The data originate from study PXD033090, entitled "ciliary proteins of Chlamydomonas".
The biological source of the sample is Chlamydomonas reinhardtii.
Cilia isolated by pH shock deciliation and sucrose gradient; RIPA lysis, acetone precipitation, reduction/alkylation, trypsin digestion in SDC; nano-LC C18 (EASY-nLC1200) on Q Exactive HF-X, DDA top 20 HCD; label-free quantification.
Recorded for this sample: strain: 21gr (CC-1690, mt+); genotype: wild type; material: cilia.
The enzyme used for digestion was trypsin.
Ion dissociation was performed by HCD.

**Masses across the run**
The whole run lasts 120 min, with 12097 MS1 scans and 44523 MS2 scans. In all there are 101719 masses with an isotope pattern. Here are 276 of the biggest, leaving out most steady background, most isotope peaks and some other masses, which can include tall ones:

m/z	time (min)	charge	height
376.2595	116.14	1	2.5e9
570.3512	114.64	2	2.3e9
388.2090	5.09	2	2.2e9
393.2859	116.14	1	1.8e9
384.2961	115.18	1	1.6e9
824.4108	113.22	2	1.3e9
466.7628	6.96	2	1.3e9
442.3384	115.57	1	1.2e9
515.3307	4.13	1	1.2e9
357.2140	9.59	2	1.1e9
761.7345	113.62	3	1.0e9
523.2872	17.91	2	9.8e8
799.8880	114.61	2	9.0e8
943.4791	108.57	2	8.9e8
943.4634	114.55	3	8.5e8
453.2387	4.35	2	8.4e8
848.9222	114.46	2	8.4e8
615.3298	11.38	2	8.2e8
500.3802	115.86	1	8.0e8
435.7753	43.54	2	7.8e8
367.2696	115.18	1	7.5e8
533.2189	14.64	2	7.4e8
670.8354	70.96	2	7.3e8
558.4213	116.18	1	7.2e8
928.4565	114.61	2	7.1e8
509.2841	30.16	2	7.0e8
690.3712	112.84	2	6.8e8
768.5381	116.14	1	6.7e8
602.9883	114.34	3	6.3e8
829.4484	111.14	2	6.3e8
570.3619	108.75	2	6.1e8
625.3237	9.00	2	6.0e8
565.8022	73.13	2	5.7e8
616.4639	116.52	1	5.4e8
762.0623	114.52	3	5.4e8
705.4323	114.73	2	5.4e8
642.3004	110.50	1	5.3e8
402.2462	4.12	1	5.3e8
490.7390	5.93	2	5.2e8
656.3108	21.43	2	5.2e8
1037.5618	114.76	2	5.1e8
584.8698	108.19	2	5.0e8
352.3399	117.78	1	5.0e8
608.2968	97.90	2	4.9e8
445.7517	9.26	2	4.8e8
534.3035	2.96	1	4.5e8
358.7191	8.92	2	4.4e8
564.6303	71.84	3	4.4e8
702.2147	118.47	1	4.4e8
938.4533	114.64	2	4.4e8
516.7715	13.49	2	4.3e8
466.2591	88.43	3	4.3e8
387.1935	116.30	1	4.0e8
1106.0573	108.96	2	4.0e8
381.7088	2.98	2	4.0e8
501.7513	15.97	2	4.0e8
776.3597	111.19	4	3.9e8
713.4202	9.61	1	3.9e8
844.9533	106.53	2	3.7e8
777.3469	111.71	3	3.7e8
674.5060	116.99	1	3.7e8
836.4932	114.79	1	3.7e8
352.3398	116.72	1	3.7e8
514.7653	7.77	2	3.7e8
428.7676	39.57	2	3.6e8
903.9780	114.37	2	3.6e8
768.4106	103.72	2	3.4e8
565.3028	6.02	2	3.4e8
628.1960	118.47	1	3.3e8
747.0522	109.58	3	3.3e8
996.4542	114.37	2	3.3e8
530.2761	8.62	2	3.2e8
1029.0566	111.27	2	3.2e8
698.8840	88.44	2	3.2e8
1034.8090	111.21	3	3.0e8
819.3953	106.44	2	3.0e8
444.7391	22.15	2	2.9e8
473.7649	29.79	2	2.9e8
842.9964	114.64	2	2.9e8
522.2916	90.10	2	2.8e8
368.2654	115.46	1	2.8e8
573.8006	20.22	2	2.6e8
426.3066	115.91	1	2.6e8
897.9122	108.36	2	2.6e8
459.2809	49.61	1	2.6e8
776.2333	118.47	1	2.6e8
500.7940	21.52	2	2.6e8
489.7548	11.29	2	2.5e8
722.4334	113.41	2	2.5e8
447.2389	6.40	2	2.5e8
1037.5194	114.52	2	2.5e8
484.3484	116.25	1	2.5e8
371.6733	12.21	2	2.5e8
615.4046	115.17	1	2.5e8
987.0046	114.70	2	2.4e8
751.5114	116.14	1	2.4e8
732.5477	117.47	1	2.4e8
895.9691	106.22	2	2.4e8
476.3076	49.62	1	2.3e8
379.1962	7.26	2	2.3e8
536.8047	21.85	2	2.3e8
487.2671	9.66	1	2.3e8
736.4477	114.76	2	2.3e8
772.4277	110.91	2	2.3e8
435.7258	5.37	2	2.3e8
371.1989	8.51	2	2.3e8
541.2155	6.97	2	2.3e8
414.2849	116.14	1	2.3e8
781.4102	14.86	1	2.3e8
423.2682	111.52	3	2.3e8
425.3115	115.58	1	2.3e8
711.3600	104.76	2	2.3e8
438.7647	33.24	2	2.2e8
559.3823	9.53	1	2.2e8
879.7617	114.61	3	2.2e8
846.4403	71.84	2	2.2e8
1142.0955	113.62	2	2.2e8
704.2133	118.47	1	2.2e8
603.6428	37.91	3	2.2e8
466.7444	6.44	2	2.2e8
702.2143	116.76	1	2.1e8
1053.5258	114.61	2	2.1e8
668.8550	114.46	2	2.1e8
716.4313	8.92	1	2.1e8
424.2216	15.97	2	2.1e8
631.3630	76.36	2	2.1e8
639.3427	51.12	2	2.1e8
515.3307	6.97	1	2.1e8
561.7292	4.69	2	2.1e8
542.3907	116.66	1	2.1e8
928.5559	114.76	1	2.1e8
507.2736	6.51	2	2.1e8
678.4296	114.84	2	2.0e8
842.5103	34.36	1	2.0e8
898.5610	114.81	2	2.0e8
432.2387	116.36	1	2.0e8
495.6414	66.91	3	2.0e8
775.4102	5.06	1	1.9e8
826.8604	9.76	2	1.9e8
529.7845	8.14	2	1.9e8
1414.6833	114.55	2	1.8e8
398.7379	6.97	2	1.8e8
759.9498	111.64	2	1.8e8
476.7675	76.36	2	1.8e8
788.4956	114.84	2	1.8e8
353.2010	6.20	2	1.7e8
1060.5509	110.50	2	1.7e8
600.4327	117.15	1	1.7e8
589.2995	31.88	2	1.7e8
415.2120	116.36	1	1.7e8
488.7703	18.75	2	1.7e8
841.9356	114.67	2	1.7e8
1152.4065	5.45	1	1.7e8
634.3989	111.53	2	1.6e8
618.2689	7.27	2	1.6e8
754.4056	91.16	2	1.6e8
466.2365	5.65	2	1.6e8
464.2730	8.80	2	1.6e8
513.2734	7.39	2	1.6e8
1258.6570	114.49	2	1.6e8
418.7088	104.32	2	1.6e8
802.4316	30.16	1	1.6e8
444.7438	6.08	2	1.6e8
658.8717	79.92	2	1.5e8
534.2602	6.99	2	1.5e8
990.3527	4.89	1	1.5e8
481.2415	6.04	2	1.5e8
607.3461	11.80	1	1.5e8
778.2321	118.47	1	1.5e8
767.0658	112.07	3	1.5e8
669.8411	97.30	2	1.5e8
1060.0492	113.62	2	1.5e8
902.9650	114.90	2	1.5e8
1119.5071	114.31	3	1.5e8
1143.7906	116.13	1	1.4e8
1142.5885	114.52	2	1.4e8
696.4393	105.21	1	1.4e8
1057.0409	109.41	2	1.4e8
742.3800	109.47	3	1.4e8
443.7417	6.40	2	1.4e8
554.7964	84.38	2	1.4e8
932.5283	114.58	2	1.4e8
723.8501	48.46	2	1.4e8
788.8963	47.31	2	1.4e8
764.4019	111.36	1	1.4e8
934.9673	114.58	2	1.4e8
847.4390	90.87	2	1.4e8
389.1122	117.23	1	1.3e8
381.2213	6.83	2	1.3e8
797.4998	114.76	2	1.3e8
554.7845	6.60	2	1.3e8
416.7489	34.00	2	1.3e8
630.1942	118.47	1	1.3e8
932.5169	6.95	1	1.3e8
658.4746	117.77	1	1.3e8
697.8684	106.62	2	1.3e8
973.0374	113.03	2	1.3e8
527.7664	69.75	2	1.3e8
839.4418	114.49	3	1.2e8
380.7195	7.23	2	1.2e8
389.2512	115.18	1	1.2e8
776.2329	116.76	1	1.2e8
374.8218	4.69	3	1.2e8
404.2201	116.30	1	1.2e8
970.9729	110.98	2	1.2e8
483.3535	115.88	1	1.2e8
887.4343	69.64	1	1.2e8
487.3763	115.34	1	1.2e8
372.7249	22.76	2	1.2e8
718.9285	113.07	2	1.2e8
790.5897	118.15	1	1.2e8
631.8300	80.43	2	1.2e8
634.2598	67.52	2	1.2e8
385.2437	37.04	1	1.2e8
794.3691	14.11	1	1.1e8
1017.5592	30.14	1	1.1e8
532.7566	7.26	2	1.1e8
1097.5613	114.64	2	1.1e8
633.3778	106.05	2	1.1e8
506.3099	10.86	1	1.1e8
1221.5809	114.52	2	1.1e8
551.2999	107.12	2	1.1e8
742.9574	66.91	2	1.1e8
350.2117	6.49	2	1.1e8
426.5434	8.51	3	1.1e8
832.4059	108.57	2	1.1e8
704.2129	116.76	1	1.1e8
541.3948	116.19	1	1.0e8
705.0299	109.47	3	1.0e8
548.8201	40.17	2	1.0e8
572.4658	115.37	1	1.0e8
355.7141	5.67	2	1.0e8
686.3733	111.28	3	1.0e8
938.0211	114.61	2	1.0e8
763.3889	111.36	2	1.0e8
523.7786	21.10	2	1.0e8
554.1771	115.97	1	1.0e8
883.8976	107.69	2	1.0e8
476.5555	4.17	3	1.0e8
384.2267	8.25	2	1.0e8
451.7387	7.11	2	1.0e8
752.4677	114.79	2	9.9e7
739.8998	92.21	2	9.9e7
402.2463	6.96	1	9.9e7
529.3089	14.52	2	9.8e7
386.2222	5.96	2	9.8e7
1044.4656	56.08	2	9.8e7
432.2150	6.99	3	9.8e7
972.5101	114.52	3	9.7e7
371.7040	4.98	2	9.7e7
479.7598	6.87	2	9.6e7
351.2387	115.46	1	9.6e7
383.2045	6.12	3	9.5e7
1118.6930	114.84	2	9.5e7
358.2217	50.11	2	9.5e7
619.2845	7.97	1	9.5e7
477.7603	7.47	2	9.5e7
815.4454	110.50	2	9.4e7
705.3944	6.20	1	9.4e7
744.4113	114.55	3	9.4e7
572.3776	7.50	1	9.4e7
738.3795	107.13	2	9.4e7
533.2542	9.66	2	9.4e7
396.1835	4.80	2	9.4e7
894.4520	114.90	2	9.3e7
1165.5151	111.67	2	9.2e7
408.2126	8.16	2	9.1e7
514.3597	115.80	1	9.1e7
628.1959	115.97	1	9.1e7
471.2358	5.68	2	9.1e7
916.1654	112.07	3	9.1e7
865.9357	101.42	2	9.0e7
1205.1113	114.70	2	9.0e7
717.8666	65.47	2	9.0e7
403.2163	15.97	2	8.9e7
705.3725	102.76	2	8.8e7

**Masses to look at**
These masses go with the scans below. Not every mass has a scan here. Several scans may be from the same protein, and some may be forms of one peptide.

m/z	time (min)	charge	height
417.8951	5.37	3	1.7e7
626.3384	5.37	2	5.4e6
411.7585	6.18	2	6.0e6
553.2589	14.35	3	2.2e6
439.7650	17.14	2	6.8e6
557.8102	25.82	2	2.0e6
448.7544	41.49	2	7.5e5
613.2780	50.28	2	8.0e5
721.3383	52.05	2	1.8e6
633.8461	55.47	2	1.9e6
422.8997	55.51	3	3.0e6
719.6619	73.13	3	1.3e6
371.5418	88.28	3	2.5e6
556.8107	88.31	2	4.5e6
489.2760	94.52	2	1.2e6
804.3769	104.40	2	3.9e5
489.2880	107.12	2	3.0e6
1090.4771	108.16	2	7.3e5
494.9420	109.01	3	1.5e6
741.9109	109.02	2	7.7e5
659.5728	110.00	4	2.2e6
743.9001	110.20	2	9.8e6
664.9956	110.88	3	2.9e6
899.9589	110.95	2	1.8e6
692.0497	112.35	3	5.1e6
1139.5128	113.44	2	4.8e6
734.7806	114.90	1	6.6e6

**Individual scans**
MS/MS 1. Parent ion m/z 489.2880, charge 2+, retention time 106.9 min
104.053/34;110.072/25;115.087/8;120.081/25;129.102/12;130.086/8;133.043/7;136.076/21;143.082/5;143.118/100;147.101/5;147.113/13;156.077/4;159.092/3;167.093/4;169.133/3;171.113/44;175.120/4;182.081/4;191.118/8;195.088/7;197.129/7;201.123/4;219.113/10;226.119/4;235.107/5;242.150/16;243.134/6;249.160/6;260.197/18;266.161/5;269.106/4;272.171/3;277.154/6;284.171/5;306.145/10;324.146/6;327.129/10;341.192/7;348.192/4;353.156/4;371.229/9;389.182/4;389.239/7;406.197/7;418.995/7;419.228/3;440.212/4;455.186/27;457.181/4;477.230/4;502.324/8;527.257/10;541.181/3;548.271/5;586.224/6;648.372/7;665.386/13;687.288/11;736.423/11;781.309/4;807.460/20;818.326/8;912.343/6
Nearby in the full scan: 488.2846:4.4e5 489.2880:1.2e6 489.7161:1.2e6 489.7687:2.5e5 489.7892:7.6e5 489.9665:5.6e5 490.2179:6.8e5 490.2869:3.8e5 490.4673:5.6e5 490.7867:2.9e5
Ion assignments: 115.09 [internal AA-CO]; 129.10 [y1-H2O]; 130.09 [y1-NH3]; 136.08 [imm(Y)]; 143.08 [internal AA]; 143.12 [a2]; 147.11 [y1]; 171.11 [b2]; 235.11 [internal AY]; 242.15 [b3]; 243.13 [internal LE]; 249.16 [internal YL-CO]; 260.20 [y2]; 277.15 [internal YL]; 306.15 [internal AAY]; 348.19 [internal AYL]; 371.23 [y3-H2O]; 389.24 [y3]; 406.20 [internal YLE]; 419.23 [internal LAAY]; 477.23 [internal AYLE]; 502.32 [y4]; 665.39 [y5]; 736.42 [y6]; 807.46 [y7]
Peptide candidates:
1) GLAAYLELK (prob. 99%)
Source protein: AAA+ ATPase domain-containing protein (CHLRE_16g685450v5, A0A2K3CUR8)

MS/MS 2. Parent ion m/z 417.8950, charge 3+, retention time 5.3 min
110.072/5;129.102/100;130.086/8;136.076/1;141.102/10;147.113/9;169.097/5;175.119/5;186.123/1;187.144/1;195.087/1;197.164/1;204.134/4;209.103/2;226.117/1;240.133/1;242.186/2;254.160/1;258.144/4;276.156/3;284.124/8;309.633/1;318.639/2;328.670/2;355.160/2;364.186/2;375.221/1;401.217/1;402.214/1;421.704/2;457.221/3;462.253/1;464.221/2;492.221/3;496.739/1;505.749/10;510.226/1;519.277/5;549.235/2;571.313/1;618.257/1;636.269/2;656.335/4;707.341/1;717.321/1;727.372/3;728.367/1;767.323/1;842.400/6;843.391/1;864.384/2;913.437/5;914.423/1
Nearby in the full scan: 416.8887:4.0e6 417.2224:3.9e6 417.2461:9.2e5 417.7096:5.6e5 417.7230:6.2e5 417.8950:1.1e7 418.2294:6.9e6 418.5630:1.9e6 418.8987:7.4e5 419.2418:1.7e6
Ion assignments: 110.07 [imm(H)]; 129.10 [y1-H2O]; 130.09 [y1-NH3]; 147.11 [y1]; 242.19 [b2]; 258.14 [y2-H2O]; 276.16 [y2]; 284.12 [internal PAD]; 328.67 [y6++]; 355.16 [internal PADA]; 364.19 [y7++]; 375.22 [y3]; 421.70 [y8++]; 457.22 [y9++]; 462.25 [y4]; 492.22 [internal PADAH]; 496.74 [y10-H2O++]; 505.75 [y10++]; 519.28 [y5]; 656.34 [y6]; 727.37 [y7]; 842.40 [y8]; 913.44 [y9]
Peptide candidates:
1) IKPADAHGSVEK (prob. 99%)
Source protein: AAA+ ATPase domain-containing protein (CHLRE_16g685450v5, A0A2K3CUR8)

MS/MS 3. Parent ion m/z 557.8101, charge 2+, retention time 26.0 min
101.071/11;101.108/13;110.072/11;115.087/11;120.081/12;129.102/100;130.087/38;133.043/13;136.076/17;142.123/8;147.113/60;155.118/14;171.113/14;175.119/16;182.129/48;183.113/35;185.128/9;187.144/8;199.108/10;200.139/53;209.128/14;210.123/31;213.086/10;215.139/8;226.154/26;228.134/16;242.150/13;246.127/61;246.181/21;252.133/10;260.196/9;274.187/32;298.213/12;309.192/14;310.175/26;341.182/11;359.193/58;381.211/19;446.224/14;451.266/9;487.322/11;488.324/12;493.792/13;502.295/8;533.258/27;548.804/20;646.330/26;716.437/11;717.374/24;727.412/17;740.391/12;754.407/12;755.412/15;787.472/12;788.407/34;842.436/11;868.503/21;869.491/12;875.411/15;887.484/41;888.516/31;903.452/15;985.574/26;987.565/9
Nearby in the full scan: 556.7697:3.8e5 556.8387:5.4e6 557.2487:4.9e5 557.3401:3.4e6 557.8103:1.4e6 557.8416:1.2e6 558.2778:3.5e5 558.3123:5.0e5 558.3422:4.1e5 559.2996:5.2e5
Ion assignments: 101.07 [a1]; 101.11 [imm(K)]; 129.10 [y1-H2O]; 130.09 [y1-NH3]; 147.11 [y1]; 200.14 [a2]; 210.12 [b2-H2O]; 228.13 [b2]; 242.15 [internal VAA]; 309.19 [b3-H2O]; 310.18 [b3-NH3]; 341.18 [y3-H2O]; 359.19 [y3]; 381.21 [b4-NH3]; 446.22 [y4]; 451.27 [b5-H2O]; 533.26 [y5]; 548.80 [precursor-H2O++]; 717.37 [y7]; 788.41 [y8]; 887.48 [y9]
Peptide candidates:
1) QVVAAISSPDK (prob. 99%)
Source protein: AAA+ ATPase domain-containing protein (CHLRE_16g685450v5, A0A2K3CUR8)

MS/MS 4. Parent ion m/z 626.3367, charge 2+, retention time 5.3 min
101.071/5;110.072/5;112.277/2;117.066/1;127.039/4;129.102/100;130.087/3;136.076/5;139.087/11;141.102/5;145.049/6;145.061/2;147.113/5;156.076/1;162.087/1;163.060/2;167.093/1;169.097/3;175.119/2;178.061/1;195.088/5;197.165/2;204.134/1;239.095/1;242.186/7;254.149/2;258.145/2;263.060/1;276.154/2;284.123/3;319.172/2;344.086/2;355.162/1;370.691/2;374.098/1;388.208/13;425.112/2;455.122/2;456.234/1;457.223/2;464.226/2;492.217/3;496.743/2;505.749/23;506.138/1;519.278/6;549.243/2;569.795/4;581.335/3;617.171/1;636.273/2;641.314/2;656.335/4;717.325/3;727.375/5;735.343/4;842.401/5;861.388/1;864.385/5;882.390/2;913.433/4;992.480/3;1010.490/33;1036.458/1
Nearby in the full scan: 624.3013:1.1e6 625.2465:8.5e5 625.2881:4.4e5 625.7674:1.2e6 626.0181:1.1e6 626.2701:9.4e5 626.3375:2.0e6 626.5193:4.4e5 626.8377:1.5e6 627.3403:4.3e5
The same neutral mass as scan 2, at another charge and at about the same time. Recurring here: scan 2's y2, y5, y6, y7, y8, y9, y9++ and y10++.
Ion assignments: 110.07 [imm(H)]; 129.10 [y1-H2O]; 130.09 [y1-NH3]; 147.11 [y1]; 242.19 [b2]; 258.15 [y2-H2O]; 276.15 [y2]; 284.12 [internal PAD]; 355.16 [internal PADA]; 457.22 [y9++]; 492.22 [internal PADAH]; 496.74 [y10-H2O++]; 505.75 [y10++]; 519.28 [y5]; 549.24 [internal PADAHG]; 569.80 [y11++]; 656.34 [y6]; 727.38 [y7]; 842.40 [y8]; 913.43 [y9]; 992.48 [y10-H2O]; 1010.49 [y10]
Peptide candidates:
1) IKPADAHGSVEK (prob. 99%)
Source protein: AAA+ ATPase domain-containing protein (CHLRE_16g685450v5, A0A2K3CUR8)

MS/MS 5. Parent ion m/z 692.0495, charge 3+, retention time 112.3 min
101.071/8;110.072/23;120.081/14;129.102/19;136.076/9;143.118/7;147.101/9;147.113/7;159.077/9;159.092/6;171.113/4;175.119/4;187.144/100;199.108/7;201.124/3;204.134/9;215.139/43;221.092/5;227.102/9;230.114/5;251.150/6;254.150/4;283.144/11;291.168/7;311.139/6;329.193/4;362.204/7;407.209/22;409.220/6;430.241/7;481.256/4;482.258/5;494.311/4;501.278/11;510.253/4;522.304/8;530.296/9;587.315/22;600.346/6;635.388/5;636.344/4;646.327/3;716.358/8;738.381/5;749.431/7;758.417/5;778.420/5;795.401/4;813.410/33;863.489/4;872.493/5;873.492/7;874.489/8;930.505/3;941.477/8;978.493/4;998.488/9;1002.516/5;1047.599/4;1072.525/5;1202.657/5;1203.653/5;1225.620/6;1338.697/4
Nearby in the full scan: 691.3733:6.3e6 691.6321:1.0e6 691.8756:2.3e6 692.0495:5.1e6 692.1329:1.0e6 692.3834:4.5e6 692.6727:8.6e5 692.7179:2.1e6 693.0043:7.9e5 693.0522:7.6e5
Ion assignments: 110.07 [imm(H)]; 129.10 [y1-H2O]; 143.12 [internal LG-CO]; 147.11 [y1]; 159.08 [internal SA]; 171.11 [internal LG]; 187.14 [a2]; 199.11 [internal PE-CO]; 201.12 [internal IS]; 204.13 [y2]; 215.14 [b2]; 227.10 [internal PE]; 230.11 [internal AGT]; 251.15 [internal IH]; 362.20 [y4]; 407.21 [y9++]; 409.22 [internal SAIH]; 530.30 [y6]; 587.32 [y7]; 716.36 [y8]; 738.38 [y16++]; 795.40 [y9-H2O]; 813.41 [y9]; 930.51 [y20++]; 941.48 [y11]; 998.49 [y12]; 1225.62 [y14]; 1338.70 [y15]
Peptide candidates:
1) TLISAIHLNLGGAPEGPAGTGK (prob. 99%)
Source protein: AAA+ ATPase domain-containing protein (CHLRE_16g685450v5, A0A2K3CUR8)

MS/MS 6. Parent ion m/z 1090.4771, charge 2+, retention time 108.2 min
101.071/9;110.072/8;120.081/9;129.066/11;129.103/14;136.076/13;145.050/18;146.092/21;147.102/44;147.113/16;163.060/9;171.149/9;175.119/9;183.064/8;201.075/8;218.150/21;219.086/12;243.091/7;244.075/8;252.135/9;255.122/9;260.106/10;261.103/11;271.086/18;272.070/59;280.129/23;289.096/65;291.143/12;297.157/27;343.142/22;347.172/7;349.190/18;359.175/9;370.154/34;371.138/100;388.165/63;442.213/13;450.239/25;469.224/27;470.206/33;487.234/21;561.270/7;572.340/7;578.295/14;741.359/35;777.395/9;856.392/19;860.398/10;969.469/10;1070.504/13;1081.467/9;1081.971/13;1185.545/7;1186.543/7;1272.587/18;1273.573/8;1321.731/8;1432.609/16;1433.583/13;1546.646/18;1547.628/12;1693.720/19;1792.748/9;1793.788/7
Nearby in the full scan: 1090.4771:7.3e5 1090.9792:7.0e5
Ion assignments: 101.07 [a1]; 120.08 [imm(F)]; 129.10 [y1-H2O]; 136.08 [imm(Y)]; 147.11 [y1]; 218.15 [y2]; 260.11 [internal C[Carbamidomethyl]V]; 261.10 [a2]; 271.09 [b2-H2O]; 272.07 [b2-NH3]; 289.10 [b2]; 349.19 [y3]; 359.18 [internal C[Carbamidomethyl]VV]; 370.15 [b3-H2O]; 371.14 [b3-NH3]; 388.17 [b3]; 450.24 [y4]; 469.22 [b4-H2O]; 470.21 [b4-NH3]; 487.23 [b4]; 561.27 [y5-NH3]; 578.30 [y5]; 741.36 [y6]; 856.39 [y7]; 969.47 [y8]; 1081.47 [precursor-H2O++]; 1081.97 [precursor-NH3++]; 1185.55 [y10]; 1186.54 [y10 13C]; 1272.59 [y11]; 1432.61 [y12]; 1546.65 [y13]; 1693.72 [y14]
Peptide candidates:
1) QC[Carbamidomethyl]VVFNC[Carbamidomethyl]SDTLDYQTMAK (prob. 99%)
Source protein: AAA+ ATPase domain-containing protein (CHLRE_16g685450v5, A0A2K3CUR8)

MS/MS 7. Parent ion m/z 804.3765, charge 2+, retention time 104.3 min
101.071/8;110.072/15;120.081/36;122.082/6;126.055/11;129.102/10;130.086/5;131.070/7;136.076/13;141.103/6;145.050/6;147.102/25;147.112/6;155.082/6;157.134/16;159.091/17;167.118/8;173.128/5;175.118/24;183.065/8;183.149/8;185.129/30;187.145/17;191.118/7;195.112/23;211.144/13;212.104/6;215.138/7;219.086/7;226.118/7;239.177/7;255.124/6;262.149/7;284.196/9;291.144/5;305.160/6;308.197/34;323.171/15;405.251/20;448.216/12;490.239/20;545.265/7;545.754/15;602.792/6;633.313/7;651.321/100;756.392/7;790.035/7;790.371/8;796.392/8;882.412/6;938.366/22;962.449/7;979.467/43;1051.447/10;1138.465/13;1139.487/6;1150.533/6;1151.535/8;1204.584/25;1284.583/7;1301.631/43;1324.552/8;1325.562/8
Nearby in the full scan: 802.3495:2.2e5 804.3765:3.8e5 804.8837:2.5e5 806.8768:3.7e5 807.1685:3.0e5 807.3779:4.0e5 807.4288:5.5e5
Ion assignments: 157.13 [a2]; 159.09 [imm(W)]; 167.12 [b2-H2O]; 175.12 [y1]; 185.13 [b2]; 262.15 [y2]; 284.20 [b3]; 448.22 [y4]; 938.37 [y9]; 1051.45 [y10]; 1138.47 [y11]; 1324.55 [y12]; 1325.56 [y12 13C]
Peptide candidates:
1) ALVWSLGC[Carbamidomethyl]TGDGESR (prob. 99%)
Source protein: AAA+ ATPase domain-containing protein (CHLRE_16g685450v5, A0A2K3CUR8)

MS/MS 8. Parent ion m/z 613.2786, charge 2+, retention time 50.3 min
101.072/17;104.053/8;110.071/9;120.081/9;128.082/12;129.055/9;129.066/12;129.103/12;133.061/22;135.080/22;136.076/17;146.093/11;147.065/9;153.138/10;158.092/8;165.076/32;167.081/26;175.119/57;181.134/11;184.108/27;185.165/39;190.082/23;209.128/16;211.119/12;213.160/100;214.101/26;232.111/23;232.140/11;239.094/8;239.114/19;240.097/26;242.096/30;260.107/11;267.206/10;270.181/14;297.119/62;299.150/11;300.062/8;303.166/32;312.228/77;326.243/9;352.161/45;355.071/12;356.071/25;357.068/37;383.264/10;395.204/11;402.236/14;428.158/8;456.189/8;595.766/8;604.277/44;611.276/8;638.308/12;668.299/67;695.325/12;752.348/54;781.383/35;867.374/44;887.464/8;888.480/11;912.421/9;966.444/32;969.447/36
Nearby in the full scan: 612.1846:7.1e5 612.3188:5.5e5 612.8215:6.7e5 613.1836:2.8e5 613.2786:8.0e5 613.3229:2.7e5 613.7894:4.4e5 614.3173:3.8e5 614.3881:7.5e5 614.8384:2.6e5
Ion assignments: 101.07 [a1]; 104.05 [imm(M)]; 136.08 [imm(Y)]; 158.09 [y1-NH3]; 175.12 [y1]; 232.11 [a2]; 232.14 [y2]; 242.10 [b2-H2O]; 260.11 [b2]; 395.20 [y3]; 456.19 [b4-H2O]; 638.31 [y5]; 695.33 [y6]; 752.35 [y7]; 867.37 [y8]; 966.44 [y9]
Peptide candidates:
1) QMVDGGGWYGR (prob. 99%)
Source protein: AAA+ ATPase domain-containing protein (CHLRE_16g685450v5, A0A2K3CUR8)
Likely also present: QQGMLGSFSDR, charge 2, m/z 613.29; its peaks: 611.28 [y5]; 668.30 [y6]; 781.38 [y7]; 912.42 [y8]; 969.45 [y9]

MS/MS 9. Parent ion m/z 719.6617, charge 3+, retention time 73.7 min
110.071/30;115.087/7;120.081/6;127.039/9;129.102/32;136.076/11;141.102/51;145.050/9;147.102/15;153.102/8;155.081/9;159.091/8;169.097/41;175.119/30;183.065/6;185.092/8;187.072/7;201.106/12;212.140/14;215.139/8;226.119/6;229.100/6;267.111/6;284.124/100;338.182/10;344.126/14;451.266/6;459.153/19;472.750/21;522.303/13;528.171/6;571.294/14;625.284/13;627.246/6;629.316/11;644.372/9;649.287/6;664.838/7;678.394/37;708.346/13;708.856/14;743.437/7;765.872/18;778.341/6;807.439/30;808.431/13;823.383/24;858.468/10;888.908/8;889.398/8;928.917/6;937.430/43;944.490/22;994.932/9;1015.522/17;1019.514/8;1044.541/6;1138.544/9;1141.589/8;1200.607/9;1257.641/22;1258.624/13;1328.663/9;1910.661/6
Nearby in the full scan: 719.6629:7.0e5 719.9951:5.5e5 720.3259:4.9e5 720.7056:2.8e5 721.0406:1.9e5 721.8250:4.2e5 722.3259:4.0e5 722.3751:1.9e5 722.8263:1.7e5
Ion assignments: 110.07 [imm(H)]; 136.08 [imm(Y)]; 141.10 [a2]; 169.10 [b2]; 175.12 [y1]; 187.07 [internal AD]; 201.11 [internal PM-CO]; 229.10 [internal PM]; 284.12 [b3]; 338.18 [y2]; 344.13 [internal DPM]; 451.27 [y3]; 459.15 [internal DPMD]; 472.75 [y8++]; 522.30 [y4]; 625.28 [y19+++]; 627.25 [b6]; 629.32 [y13++]; 664.84 [y14++]; 678.39 [y6]; 708.35 [y15++]; 765.87 [y16++]; 807.44 [y7]; 823.38 [y17++]; 888.91 [y18++]; 928.92 [y19-NH3++]; 937.43 [y19++]; 944.49 [y8]; 994.93 [y20++]; 1015.52 [y9]; 1200.61 [y12]; 1257.64 [y13]; 1328.66 [y14]
Peptide candidates:
1) PADPMDDSAGGGAAHEGVALYR (prob. 99%)
Source protein: AAA+ ATPase domain-containing protein (CHLRE_16g685450v5, A0A2K3CUR8)

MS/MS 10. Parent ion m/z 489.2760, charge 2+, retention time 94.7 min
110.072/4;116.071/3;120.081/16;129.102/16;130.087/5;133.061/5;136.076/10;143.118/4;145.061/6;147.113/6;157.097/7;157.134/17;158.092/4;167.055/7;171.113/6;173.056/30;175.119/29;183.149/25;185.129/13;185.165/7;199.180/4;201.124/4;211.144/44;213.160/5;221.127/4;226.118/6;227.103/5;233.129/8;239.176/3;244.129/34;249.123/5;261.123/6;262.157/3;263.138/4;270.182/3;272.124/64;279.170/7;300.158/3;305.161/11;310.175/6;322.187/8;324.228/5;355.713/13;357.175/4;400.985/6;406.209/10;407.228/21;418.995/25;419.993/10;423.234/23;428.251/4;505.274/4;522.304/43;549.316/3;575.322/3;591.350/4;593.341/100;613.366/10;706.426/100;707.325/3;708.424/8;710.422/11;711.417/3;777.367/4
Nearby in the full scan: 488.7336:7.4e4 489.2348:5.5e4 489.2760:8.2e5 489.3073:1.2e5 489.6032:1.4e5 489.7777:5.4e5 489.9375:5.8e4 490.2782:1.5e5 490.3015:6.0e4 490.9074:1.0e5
Ion assignments: 120.08 [imm(F)]; 129.10 [internal GV-CO]; 143.12 [internal AV-CO]; 145.06 [a2]; 157.10 [internal GV]; 157.13 [internal LA-CO]; 158.09 [y1-NH3]; 171.11 [internal AV]; 173.06 [b2]; 175.12 [y1]; 185.13 [internal LA]; 185.17 [internal VL-CO]; 201.12 [internal VT]; 213.16 [internal VL]; 221.13 [internal TF-CO]; 244.13 [a3]; 249.12 [internal TF]; 270.18 [internal GVL]; 272.12 [b3]; 305.16 [y2-NH3]; 322.19 [y2]; 406.21 [y3-NH3]; 423.23 [y3]; 505.27 [y4-NH3]; 522.30 [y4]; 593.34 [y5]; 706.43 [y6]
Peptide candidates:
1) DGVLAVTFR (prob. 99%)
Source protein: AAA+ ATPase domain-containing protein (CHLRE_16g685450v5, A0A2K3CUR8)

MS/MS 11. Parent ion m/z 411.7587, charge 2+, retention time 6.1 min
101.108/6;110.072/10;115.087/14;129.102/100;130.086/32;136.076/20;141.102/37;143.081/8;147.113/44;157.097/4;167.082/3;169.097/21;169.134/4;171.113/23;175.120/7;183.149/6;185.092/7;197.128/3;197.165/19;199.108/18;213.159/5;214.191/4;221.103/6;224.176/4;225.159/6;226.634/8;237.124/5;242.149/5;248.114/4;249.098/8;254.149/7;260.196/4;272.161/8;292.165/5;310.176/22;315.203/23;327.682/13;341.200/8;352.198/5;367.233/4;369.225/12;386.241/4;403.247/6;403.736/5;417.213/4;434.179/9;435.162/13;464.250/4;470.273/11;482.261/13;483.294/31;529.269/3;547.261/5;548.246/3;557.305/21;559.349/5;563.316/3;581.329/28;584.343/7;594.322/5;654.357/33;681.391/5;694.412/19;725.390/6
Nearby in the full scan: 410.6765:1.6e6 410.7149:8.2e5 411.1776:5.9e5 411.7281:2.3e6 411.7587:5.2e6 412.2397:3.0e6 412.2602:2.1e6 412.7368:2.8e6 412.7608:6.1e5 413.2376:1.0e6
Ion assignments: 101.11 [a1]; 129.10 [y1-H2O]; 130.09 [y1-NH3]; 136.08 [imm(Y)]; 147.11 [y1]; 214.19 [a2]; 224.18 [b2-H2O]; 225.16 [b2-NH3]; 254.15 [internal VAT-H2O]; 272.16 [internal VAT]; 292.17 [y2-H2O]; 310.18 [y2]; 403.25 [precursor-NH3++]; 464.25 [y4-H2O]; 482.26 [y4]; 563.32 [y5-H2O]; 581.33 [y5]; 694.41 [y6]
Peptide candidates:
1) KIVATYK (prob. 99%)
Source protein: AAA+ ATPase domain-containing protein (CHLRE_16g685450v5, A0A2K3CUR8)
Likely also present: AAPTPAPAK, charge 2, m/z 412.24; its peaks: 143.08 [b2]; 315.20 [y3]; 386.24 [y4]; 483.29 [y5]; 584.34 [y6]; 681.39 [y7]

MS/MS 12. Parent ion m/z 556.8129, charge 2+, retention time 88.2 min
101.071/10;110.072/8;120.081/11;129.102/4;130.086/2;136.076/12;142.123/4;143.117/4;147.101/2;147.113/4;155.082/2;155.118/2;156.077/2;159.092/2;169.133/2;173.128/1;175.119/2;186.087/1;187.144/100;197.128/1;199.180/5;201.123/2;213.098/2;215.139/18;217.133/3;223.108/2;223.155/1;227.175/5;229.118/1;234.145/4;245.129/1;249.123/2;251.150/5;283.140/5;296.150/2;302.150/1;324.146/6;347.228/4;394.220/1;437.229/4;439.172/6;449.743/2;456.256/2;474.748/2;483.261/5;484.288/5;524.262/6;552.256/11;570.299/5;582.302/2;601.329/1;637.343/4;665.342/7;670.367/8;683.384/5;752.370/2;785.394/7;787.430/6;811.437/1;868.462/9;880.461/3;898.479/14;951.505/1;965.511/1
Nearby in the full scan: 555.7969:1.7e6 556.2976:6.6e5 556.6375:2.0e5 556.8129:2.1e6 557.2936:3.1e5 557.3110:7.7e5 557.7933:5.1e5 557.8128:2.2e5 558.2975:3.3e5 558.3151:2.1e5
Ion assignments: 110.07 [imm(H)]; 129.10 [y1-H2O]; 130.09 [y1-NH3]; 147.11 [y1]; 159.09 [imm(W)]; 173.13 [internal LS-CO]; 187.14 [a2]; 197.13 [b2-H2O]; 199.18 [internal IL-CO]; 201.12 [internal LS]; 215.14 [b2]; 223.16 [internal HL-CO]; 227.18 [internal IL]; 229.12 [internal LD]; 234.15 [y2]; 251.15 [internal HL]; 296.15 [internal WH-CO]; 324.15 [internal WH]; 347.23 [y3]; 437.23 [internal WHL]; 439.17 [internal DWH]; 449.74 [y7++]; 474.75 [b8-H2O++]; 484.29 [y4]; 524.26 [internal WHLS]; 552.26 [internal LDWH]; 670.37 [y5]; 785.39 [y6]; 880.46 [y7-H2O]; 898.48 [y7]
Peptide candidates:
1) TILDWHLSK (prob. 90%)
Source protein: AAA+ ATPase domain-containing protein (CHLRE_16g685450v5, A0A2K3CUR8)

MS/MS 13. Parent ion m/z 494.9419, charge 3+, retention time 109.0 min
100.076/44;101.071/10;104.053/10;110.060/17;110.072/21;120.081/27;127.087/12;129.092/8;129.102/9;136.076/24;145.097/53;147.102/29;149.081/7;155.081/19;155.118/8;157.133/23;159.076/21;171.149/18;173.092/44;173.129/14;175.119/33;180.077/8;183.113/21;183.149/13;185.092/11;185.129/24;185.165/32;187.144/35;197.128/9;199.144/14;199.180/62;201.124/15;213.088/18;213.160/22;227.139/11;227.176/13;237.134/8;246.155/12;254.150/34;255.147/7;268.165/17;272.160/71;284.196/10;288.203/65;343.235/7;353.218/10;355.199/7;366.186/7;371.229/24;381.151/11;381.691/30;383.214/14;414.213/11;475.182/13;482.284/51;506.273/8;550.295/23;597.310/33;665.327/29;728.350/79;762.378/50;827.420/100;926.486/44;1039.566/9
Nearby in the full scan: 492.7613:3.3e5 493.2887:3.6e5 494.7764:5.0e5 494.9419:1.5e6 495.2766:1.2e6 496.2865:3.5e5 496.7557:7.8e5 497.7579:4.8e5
Ion assignments: 104.05 [imm(M)]; 110.07 [imm(H)]; 145.10 [a2]; 155.08 [b2-H2O]; 173.09 [b2]; 175.12 [y1]; 246.16 [y2]; 254.15 [internal LSA-H2O]; 268.17 [b3-H2O]; 272.16 [internal LSA]; 284.20 [internal ALV]; 355.20 [b4-H2O]; 366.19 [y3-NH3]; 371.23 [internal SALV]; 383.21 [y3]; 414.21 [y7++]; 482.28 [y4]; 597.31 [y5]; 728.35 [y6]; 827.42 [y7]; 926.49 [y8]; 1039.57 [y9]
Peptide candidates:
1) ATLSALVVMDVHAR (prob. 99%)
Source protein: AAA+ ATPase domain-containing protein (CHLRE_16g685450v5, A0A2K3CUR8)

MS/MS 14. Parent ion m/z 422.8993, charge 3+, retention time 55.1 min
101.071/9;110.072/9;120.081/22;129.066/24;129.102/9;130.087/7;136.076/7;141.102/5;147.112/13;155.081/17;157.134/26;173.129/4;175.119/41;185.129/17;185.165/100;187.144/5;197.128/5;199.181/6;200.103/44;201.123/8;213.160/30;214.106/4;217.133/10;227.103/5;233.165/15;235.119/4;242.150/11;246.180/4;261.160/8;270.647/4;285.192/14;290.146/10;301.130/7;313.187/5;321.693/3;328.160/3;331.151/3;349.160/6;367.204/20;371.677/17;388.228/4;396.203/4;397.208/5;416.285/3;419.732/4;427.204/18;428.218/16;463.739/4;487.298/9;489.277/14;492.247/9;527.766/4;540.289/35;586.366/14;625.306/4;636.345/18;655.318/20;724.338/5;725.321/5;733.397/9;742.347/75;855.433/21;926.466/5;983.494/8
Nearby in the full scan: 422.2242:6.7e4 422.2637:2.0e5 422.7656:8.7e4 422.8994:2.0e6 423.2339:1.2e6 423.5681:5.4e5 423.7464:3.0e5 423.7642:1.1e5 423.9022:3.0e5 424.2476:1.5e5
Ion assignments: 101.07 [internal AG-CO]; 110.07 [imm(H)]; 129.07 [internal AG]; 157.13 [internal LA-CO]; 173.13 [internal LS-CO]; 175.12 [y1]; 185.13 [internal LA]; 185.17 [a2]; 200.10 [internal AGA]; 201.12 [internal LS]; 213.16 [b2]; 214.11 [y3++]; 242.15 [internal LAG]; 270.65 [y4++]; 290.15 [y2]; 313.19 [internal LAGA]; 328.16 [y5++]; 371.68 [y6++]; 427.20 [y3]; 428.22 [y7++]; 463.74 [y8++]; 489.28 [b10++]; 492.25 [y9++]; 527.77 [y10++]; 540.29 [y4]; 655.32 [y5]; 724.34 [y6-H2O]; 725.32 [y6-NH3]; 742.35 [y6]; 855.43 [y7]; 926.47 [y8]; 983.49 [y9]
Peptide candidates:
1) VLAGALSDLHDR (prob. 99%)
Source protein: AAA+ ATPase domain-containing protein (CHLRE_16g685450v5, A0A2K3CUR8)

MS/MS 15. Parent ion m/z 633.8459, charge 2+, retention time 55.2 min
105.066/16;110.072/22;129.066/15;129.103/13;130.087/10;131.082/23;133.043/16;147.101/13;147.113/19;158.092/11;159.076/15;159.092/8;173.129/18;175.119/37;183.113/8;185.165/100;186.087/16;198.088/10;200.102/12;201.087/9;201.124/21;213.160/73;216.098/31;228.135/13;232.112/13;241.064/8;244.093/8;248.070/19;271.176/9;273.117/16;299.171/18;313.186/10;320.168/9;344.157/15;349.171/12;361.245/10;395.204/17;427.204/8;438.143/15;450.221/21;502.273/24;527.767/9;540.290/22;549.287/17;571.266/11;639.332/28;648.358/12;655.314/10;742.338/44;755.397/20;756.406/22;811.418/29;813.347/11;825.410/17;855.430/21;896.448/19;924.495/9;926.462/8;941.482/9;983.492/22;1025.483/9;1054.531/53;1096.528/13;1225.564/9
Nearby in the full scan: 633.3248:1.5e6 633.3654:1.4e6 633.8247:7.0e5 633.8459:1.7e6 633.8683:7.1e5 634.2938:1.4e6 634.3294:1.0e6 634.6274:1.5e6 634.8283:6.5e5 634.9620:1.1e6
The same neutral mass as scan 14, at another charge and at about the same time. The peaks in common include that scan's y3, y4, y5, y6, y7, y8, y9 and y10++.
Ion assignments: 110.07 [imm(H)]; 158.09 [y1-NH3]; 175.12 [y1]; 185.17 [a2]; 200.10 [internal AGA]; 213.16 [b2]; 273.12 [y2-NH3]; 313.19 [internal LAGA]; 427.20 [y3]; 527.77 [y10++]; 540.29 [y4]; 655.31 [y5]; 742.34 [y6]; 855.43 [y7]; 926.46 [y8]; 983.49 [y9]; 1054.53 [y10]
Peptide candidates:
1) VLAGALSDLHDR (prob. 99%)
Source protein: AAA+ ATPase domain-containing protein (CHLRE_16g685450v5, A0A2K3CUR8)

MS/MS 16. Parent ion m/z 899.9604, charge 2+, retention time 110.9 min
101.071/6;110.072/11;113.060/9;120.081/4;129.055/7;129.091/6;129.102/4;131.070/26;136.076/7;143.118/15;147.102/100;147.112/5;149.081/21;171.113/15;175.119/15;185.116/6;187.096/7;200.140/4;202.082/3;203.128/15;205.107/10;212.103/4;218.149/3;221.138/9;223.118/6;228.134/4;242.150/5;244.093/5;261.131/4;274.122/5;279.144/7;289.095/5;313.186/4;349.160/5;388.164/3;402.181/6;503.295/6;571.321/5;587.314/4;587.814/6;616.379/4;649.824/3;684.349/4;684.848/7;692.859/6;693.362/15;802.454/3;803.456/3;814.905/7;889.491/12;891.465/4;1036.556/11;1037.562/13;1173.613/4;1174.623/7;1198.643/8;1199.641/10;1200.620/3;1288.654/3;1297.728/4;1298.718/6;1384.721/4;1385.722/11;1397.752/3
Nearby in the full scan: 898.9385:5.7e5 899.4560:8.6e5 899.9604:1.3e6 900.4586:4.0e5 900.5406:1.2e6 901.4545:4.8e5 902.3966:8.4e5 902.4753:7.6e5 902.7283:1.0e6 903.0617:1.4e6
Ion assignments: 101.07 [imm(Q)]; 110.07 [imm(H)]; 120.08 [imm(F)]; 143.12 [a2]; 171.11 [b2]; 175.12 [y1]; 228.13 [internal VAG]; 242.15 [b3]; 244.09 [internal AGD]; 349.16 [internal PNH]; 503.30 [y4]; 587.31 [y9++]; 587.81 [y9++ 13C]; 616.38 [y5]; 684.35 [y11-NH3++]; 684.85 [y11-NH3++ 13C]; 692.86 [y11++]; 693.36 [y11++ 13C]; 802.45 [y6]; 803.46 [y6 13C]; 889.49 [y7]; 1036.56 [y8]; 1037.56 [y8 13C]; 1173.61 [y9]; 1174.62 [y9 13C]; 1384.72 [y11]; 1385.72 [y11 13C]
Peptide candidates:
1) AVAGDPNHFSWLSQLR picked at isotope +1 (prob. 99%)
Source protein: AAA+ ATPase domain-containing protein (CHLRE_16g685450v5, A0A2K3CUR8)

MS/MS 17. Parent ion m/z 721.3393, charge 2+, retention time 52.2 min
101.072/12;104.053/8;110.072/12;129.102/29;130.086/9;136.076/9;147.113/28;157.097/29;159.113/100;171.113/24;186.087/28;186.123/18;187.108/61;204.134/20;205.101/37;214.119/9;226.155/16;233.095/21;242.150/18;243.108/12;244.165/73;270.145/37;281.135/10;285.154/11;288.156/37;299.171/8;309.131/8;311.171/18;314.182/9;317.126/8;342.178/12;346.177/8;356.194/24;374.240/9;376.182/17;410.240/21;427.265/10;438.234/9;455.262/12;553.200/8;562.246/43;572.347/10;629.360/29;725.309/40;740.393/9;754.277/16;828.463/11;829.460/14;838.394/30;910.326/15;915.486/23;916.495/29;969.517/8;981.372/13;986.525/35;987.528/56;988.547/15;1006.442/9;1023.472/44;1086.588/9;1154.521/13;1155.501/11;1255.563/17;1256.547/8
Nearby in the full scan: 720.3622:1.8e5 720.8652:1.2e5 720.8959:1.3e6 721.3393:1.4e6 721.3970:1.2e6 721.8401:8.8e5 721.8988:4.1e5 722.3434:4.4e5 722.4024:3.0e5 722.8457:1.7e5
Ion assignments: 101.07 [imm(Q)]; 104.05 [imm(M)]; 129.10 [y1-H2O]; 130.09 [y1-NH3]; 136.08 [imm(Y)]; 147.11 [y1]; 159.11 [a2]; 187.11 [b2]; 270.15 [b3-H2O]; 288.16 [b3]; 299.17 [internal GQL]; 317.13 [internal MGQ]; 376.18 [y3]; 562.25 [y5]; 725.31 [y6]; 838.39 [y7]; 1006.44 [y9-NH3]; 1023.47 [y9]; 1154.52 [y10]; 1255.56 [y11]
Peptide candidates:
1) SVTMGQLYGENDK (prob. 99%)
Source protein: AAA+ ATPase domain-containing protein (CHLRE_16g685450v5, A0A2K3CUR8)
Likely also present: LGANVASAQGPTGLGK, charge 2, m/z 720.90; its peaks: 171.11 [b2]; 204.13 [y2]; 242.15 [b3]; 356.19 [b4]; 374.24 [y4]; 455.26 [b5]; 629.36 [y7]; 915.49 [y10]; 986.53 [y11]

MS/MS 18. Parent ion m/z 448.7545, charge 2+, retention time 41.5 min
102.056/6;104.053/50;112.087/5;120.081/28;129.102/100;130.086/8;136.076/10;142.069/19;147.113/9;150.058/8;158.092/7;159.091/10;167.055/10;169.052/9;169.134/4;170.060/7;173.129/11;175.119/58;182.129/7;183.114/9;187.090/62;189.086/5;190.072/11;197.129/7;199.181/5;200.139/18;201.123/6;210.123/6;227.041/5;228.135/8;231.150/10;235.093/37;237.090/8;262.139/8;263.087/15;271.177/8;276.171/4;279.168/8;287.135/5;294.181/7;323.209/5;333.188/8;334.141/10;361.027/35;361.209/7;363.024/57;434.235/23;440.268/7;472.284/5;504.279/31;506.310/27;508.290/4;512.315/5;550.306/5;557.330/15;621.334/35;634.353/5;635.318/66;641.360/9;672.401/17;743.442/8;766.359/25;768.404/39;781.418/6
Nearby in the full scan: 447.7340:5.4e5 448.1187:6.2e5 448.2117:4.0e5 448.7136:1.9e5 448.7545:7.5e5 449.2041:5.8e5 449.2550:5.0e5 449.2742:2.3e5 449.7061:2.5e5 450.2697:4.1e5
Ion assignments: 112.09 [imm(R-NH3)]; 120.08 [imm(F)]; 158.09 [y1-NH3]; 175.12 [y1]; 271.18 [y2-NH3]; 276.17 [b2]; 506.31 [y4]; 621.33 [y5]; 768.40 [y6]
Peptide candidates:
1) KFDAFLR (prob. 95%)
Source protein: AAA+ ATPase domain-containing protein (CHLRE_16g685450v5, A0A2K3CUR8)

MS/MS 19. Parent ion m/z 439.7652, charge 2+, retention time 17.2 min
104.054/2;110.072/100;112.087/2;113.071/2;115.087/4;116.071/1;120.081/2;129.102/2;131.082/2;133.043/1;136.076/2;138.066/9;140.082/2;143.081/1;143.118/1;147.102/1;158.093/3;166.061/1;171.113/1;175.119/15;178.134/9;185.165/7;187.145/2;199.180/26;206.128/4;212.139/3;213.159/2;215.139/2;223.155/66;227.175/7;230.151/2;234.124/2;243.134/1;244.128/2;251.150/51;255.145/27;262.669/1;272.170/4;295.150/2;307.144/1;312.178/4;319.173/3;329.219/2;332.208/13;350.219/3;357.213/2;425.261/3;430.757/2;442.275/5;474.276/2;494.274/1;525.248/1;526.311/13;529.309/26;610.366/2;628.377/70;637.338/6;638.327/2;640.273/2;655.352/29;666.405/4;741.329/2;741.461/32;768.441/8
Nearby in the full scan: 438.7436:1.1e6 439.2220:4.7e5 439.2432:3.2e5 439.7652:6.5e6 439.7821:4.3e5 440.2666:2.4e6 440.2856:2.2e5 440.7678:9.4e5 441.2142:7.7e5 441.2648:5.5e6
Ion assignments: 110.07 [imm(H)]; 112.09 [imm(R-NH3)]; 143.12 [internal GL-CO]; 158.09 [y1-NH3]; 171.11 [internal GL]; 175.12 [y1]; 185.17 [internal LV-CO]; 213.16 [internal LV]; 223.16 [a2]; 244.13 [internal VSG]; 251.15 [b2]; 255.15 [y2-NH3]; 272.17 [y2]; 332.21 [b3-H2O]; 350.22 [b3]; 357.21 [internal LVSG]; 430.76 [precursor-H2O++]; 442.28 [y4]; 494.27 [b5]; 529.31 [y5]; 610.37 [y6-H2O]; 628.38 [y6]; 741.46 [y7]
Peptide candidates:
1) HLVSGLPR (prob. 99%)
Source protein: AAA+ ATPase domain-containing protein (CHLRE_16g685450v5, A0A2K3CUR8)

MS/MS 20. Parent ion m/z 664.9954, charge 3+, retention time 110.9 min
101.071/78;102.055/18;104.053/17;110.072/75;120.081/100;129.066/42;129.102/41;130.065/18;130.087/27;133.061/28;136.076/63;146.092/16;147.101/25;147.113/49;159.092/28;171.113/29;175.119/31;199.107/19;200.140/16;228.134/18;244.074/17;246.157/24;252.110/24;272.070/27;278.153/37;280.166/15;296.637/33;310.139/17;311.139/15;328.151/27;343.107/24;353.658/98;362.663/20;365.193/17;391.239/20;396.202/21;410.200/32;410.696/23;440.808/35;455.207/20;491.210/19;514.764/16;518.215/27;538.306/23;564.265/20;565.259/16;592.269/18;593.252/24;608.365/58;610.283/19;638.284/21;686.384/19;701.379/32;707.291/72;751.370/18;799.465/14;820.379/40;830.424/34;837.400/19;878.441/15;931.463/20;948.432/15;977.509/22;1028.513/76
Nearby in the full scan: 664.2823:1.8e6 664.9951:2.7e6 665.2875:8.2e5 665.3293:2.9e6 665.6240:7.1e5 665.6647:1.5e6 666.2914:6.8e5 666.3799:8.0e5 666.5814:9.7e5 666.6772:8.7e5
Ion assignments: 101.07 [a1]; 102.06 [imm(E)]; 104.05 [imm(M)]; 110.07 [imm(H)]; 120.08 [imm(F)]; 129.10 [y1-H2O]; 130.09 [y1-NH3]; 136.08 [imm(Y)]; 147.11 [y1]; 171.11 [internal PT-CO]; 199.11 [internal PT]; 200.14 [internal NL-CO]; 228.13 [internal NL]; 252.11 [internal HN]; 272.07 [b2-NH3]; 278.15 [y2]; 296.64 [b5-H2O++]; 310.14 [internal PTE-H2O]; 311.14 [internal YF]; 328.15 [internal PTE]; 343.11 [b3-NH3]; 353.66 [b6-H2O++]; 362.66 [b6++]; 365.19 [internal LHN]; 391.24 [y3]; 410.20 [b7-H2O++]; 410.70 [b7-NH3++]; 455.21 [b4-H2O]; 514.76 [y8++]; 538.31 [y4]; 592.27 [b5-H2O]; 593.25 [b5-NH3]; 610.28 [b5]; 638.28 [b11-NH3++]; 701.38 [y5]; 707.29 [b6-NH3]; 751.37 [internal PTEYFL]; 820.38 [b7-NH3]; 830.42 [y6]; 837.40 [b7]; 931.46 [y7]; 948.43 [b8-NH3]; 1028.51 [y8]
Peptide candidates:
1) QC[Carbamidomethyl]ALHNLQPTEYFLMK (prob. 99%)
Source protein: AAA+ ATPase domain-containing protein (CHLRE_16g685450v5, A0A2K3CUR8)

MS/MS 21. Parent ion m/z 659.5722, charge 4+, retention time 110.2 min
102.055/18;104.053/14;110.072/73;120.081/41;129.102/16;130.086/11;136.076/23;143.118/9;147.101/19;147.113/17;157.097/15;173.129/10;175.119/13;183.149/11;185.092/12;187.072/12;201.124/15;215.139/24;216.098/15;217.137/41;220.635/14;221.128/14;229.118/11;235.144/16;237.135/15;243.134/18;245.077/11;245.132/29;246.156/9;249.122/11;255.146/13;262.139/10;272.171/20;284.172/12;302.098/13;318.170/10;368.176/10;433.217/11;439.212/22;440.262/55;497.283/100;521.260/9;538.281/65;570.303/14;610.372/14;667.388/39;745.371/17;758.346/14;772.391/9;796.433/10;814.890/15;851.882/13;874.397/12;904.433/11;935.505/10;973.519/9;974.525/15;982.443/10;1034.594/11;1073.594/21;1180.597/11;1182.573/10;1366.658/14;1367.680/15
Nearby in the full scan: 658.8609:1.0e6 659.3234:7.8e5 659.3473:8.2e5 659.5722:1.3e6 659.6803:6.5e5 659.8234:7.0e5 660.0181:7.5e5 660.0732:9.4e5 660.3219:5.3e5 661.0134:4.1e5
Ion assignments: 104.05 [imm(M)]; 110.07 [imm(H)]; 120.08 [imm(F)]; 129.10 [y1-H2O]; 130.09 [y1-NH3]; 136.08 [imm(Y)]; 147.11 [y1]; 237.14 [b2]; 284.17 [y2]; 318.17 [b6++]; 368.18 [b3]; 439.21 [b4]; 538.28 [b5]; 851.88 [y14++]; 982.44 [y7]
Peptide candidates:
1) VHMAVPLPSPDNGHTVFDYC[Carbamidomethyl]LHK picked at isotope +1 (prob. 90%)
Source protein: AAA+ ATPase domain-containing protein (CHLRE_16g685450v5, A0A2K3CUR8)

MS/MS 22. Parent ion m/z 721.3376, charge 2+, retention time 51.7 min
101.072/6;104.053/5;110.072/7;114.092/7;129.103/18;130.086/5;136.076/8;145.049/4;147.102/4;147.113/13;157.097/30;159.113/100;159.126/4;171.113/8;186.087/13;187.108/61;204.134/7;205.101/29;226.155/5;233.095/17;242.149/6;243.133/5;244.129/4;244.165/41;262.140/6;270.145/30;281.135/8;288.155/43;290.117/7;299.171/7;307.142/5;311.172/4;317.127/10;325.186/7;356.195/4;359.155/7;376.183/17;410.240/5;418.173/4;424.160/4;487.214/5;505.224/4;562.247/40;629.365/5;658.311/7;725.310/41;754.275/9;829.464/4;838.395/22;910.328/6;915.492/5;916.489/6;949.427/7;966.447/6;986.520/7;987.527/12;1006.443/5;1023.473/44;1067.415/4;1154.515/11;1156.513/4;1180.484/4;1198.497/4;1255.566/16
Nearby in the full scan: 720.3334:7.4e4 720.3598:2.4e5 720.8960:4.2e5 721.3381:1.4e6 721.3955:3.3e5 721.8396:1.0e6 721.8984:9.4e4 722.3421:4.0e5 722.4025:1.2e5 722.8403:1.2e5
Same precursor as scan 17. The peaks in common include that scan's y1, y3, y5, y6, y7, y9, y10 and y11.
Ion assignments: 101.07 [imm(Q)]; 104.05 [imm(M)]; 129.10 [y1-H2O]; 130.09 [y1-NH3]; 136.08 [imm(Y)]; 147.11 [y1]; 159.11 [a2]; 186.09 [internal GQ]; 187.11 [b2]; 205.10 [internal TM-CO]; 233.10 [internal TM]; 244.13 [y2-H2O]; 262.14 [y2]; 270.15 [b3-H2O]; 288.16 [b3]; 290.12 [internal TMG]; 299.17 [internal GQL]; 317.13 [internal MGQ]; 359.16 [y3-NH3]; 376.18 [y3]; 418.17 [internal TMGQ]; 487.21 [y4-H2O]; 505.22 [y4]; 562.25 [y5]; 725.31 [y6]; 838.40 [y7]; 949.43 [y8-NH3]; 966.45 [y8]; 1006.44 [y9-NH3]; 1023.47 [y9]; 1154.52 [y10]; 1255.57 [y11]
Peptide candidates:
1) SVTMGQLYGENDK (prob. 99%)
Source protein: AAA+ ATPase domain-containing protein (CHLRE_16g685450v5, A0A2K3CUR8)
Likely also present: LGANVASAQGPTGLGK, charge 2, m/z 720.90; its peaks: 171.11 [b2]; 204.13 [y2]; 242.15 [b3]; 356.20 [b4]; 629.37 [y7]; 915.49 [y10]; 986.52 [y11]

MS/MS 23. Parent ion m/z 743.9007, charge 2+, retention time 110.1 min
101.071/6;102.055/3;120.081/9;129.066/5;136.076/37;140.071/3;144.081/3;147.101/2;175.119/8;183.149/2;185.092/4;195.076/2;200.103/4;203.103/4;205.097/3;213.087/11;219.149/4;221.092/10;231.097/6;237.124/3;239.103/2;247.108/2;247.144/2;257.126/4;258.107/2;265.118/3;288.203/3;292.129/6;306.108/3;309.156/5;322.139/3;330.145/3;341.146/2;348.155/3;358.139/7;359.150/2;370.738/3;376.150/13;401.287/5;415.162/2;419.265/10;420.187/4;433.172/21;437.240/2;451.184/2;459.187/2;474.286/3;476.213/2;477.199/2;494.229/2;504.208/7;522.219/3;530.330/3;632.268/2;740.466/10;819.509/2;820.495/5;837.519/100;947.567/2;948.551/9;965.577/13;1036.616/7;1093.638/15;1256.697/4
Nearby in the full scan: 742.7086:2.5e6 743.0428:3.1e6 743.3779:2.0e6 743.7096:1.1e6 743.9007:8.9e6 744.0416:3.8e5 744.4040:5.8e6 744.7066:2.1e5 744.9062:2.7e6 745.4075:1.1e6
Ion assignments: 101.07 [imm(Q)]; 102.06 [a1]; 129.07 [internal GA]; 136.08 [imm(Y)]; 175.12 [y1]; 200.10 [internal AQ]; 203.10 [a2]; 213.09 [b2-H2O]; 221.09 [internal YG]; 231.10 [b2]; 237.12 [internal TY-CO]; 247.11 [internal TY-H2O]; 257.13 [internal GAQ]; 265.12 [internal TY]; 288.20 [y2]; 292.13 [internal YGA]; 322.14 [internal TYG]; 370.74 [y6++]; 376.15 [b3-H2O]; 401.29 [y3]; 419.27 [y7++]; 420.19 [internal YGAQ]; 433.17 [b4-H2O]; 437.24 [internal PPIE]; 451.18 [b4]; 474.29 [y8-H2O++]; 504.21 [b5-H2O]; 522.22 [b5]; 530.33 [y4]; 632.27 [b6-H2O]; 740.47 [y6]; 819.51 [y7-H2O]; 820.50 [y7-NH3]; 837.52 [y7]; 947.57 [y8-H2O]; 948.55 [y8-NH3]; 965.58 [y8]; 1036.62 [y9]; 1093.64 [y10]; 1256.70 [y11]
Peptide candidates:
1) ETYGAQPPIELLR (prob. 99%)
Source protein: AAA+ ATPase domain-containing protein (CHLRE_16g685450v5, A0A2K3CUR8)

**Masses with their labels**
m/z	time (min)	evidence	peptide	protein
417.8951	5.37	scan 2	IKPADAHGSVEK	AAA+ ATPase domain-containing protein (A0A2K3CUR8)
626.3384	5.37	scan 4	IKPADAHGSVEK	AAA+ ATPase domain-containing protein (A0A2K3CUR8)
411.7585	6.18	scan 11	KIVATYK	AAA+ ATPase domain-containing protein (A0A2K3CUR8)
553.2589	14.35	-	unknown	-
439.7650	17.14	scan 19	HLVSGLPR	AAA+ ATPase domain-containing protein (A0A2K3CUR8)
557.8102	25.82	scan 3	QVVAAISSPDK	AAA+ ATPase domain-containing protein (A0A2K3CUR8)
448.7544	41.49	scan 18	KFDAFLR	AAA+ ATPase domain-containing protein (A0A2K3CUR8)
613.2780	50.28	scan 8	QMVDGGGWYGR	AAA+ ATPase domain-containing protein (A0A2K3CUR8)
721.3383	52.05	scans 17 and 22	SVTMGQLYGENDK	AAA+ ATPase domain-containing protein (A0A2K3CUR8)
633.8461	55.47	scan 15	VLAGALSDLHDR	AAA+ ATPase domain-containing protein (A0A2K3CUR8)
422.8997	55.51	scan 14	VLAGALSDLHDR	AAA+ ATPase domain-containing protein (A0A2K3CUR8)
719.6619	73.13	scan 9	PADPMDDSAGGGAAHEGVALYR	AAA+ ATPase domain-containing protein (A0A2K3CUR8)
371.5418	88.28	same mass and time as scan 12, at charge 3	TILDWHLSK	AAA+ ATPase domain-containing protein (A0A2K3CUR8)
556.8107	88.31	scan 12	TILDWHLSK	AAA+ ATPase domain-containing protein (A0A2K3CUR8)
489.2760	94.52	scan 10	DGVLAVTFR	AAA+ ATPase domain-containing protein (A0A2K3CUR8)
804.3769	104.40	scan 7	ALVWSLGC[Carbamidomethyl]TGDGESR	AAA+ ATPase domain-containing protein (A0A2K3CUR8)
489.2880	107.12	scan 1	GLAAYLELK	AAA+ ATPase domain-containing protein (A0A2K3CUR8)
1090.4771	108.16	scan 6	QC[Carbamidomethyl]VVFNC[Carbamidomethyl]SDTLDYQTMAK	AAA+ ATPase domain-containing protein (A0A2K3CUR8)
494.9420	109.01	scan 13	ATLSALVVMDVHAR	AAA+ ATPase domain-containing protein (A0A2K3CUR8)
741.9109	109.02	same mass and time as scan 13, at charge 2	ATLSALVVMDVHAR	AAA+ ATPase domain-containing protein (A0A2K3CUR8)
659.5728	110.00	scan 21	VHMAVPLPSPDNGHTVFDYC[Carbamidomethyl]LHK picked at isotope +1	AAA+ ATPase domain-containing protein (A0A2K3CUR8)
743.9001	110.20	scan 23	ETYGAQPPIELLR	AAA+ ATPase domain-containing protein (A0A2K3CUR8)
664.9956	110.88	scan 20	QC[Carbamidomethyl]ALHNLQPTEYFLMK	AAA+ ATPase domain-containing protein (A0A2K3CUR8)
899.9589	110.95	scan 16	AVAGDPNHFSWLSQLR picked at isotope +1	AAA+ ATPase domain-containing protein (A0A2K3CUR8)
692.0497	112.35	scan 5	TLISAIHLNLGGAPEGPAGTGK	AAA+ ATPase domain-containing protein (A0A2K3CUR8)
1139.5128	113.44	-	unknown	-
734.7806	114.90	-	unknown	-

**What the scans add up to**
- Scans 1, 2, 3, 4, 5, 6, 7, 8, 9, 10, 11, 12, 13, 14, 15, 16, 17, 18, 19, 20, 21, 22 and 23: 20 peptides of AAA+ ATPase domain-containing protein (CHLRE_16g685450v5, A0A2K3CUR8). These scans cover residues 1128-1136, 1204-1215, 1267-1277, 1308-1321, 1332-1347, 1399-1420, 1434-1451, 1566-1572, 1662-1677, 1707-1718, 1737-1749, 1756-1764, 2007-2021, 2023-2029, 2049-2071, 2145-2152, 2208-2231, 2284-2292 and 2355-2376 of its 4209 residues.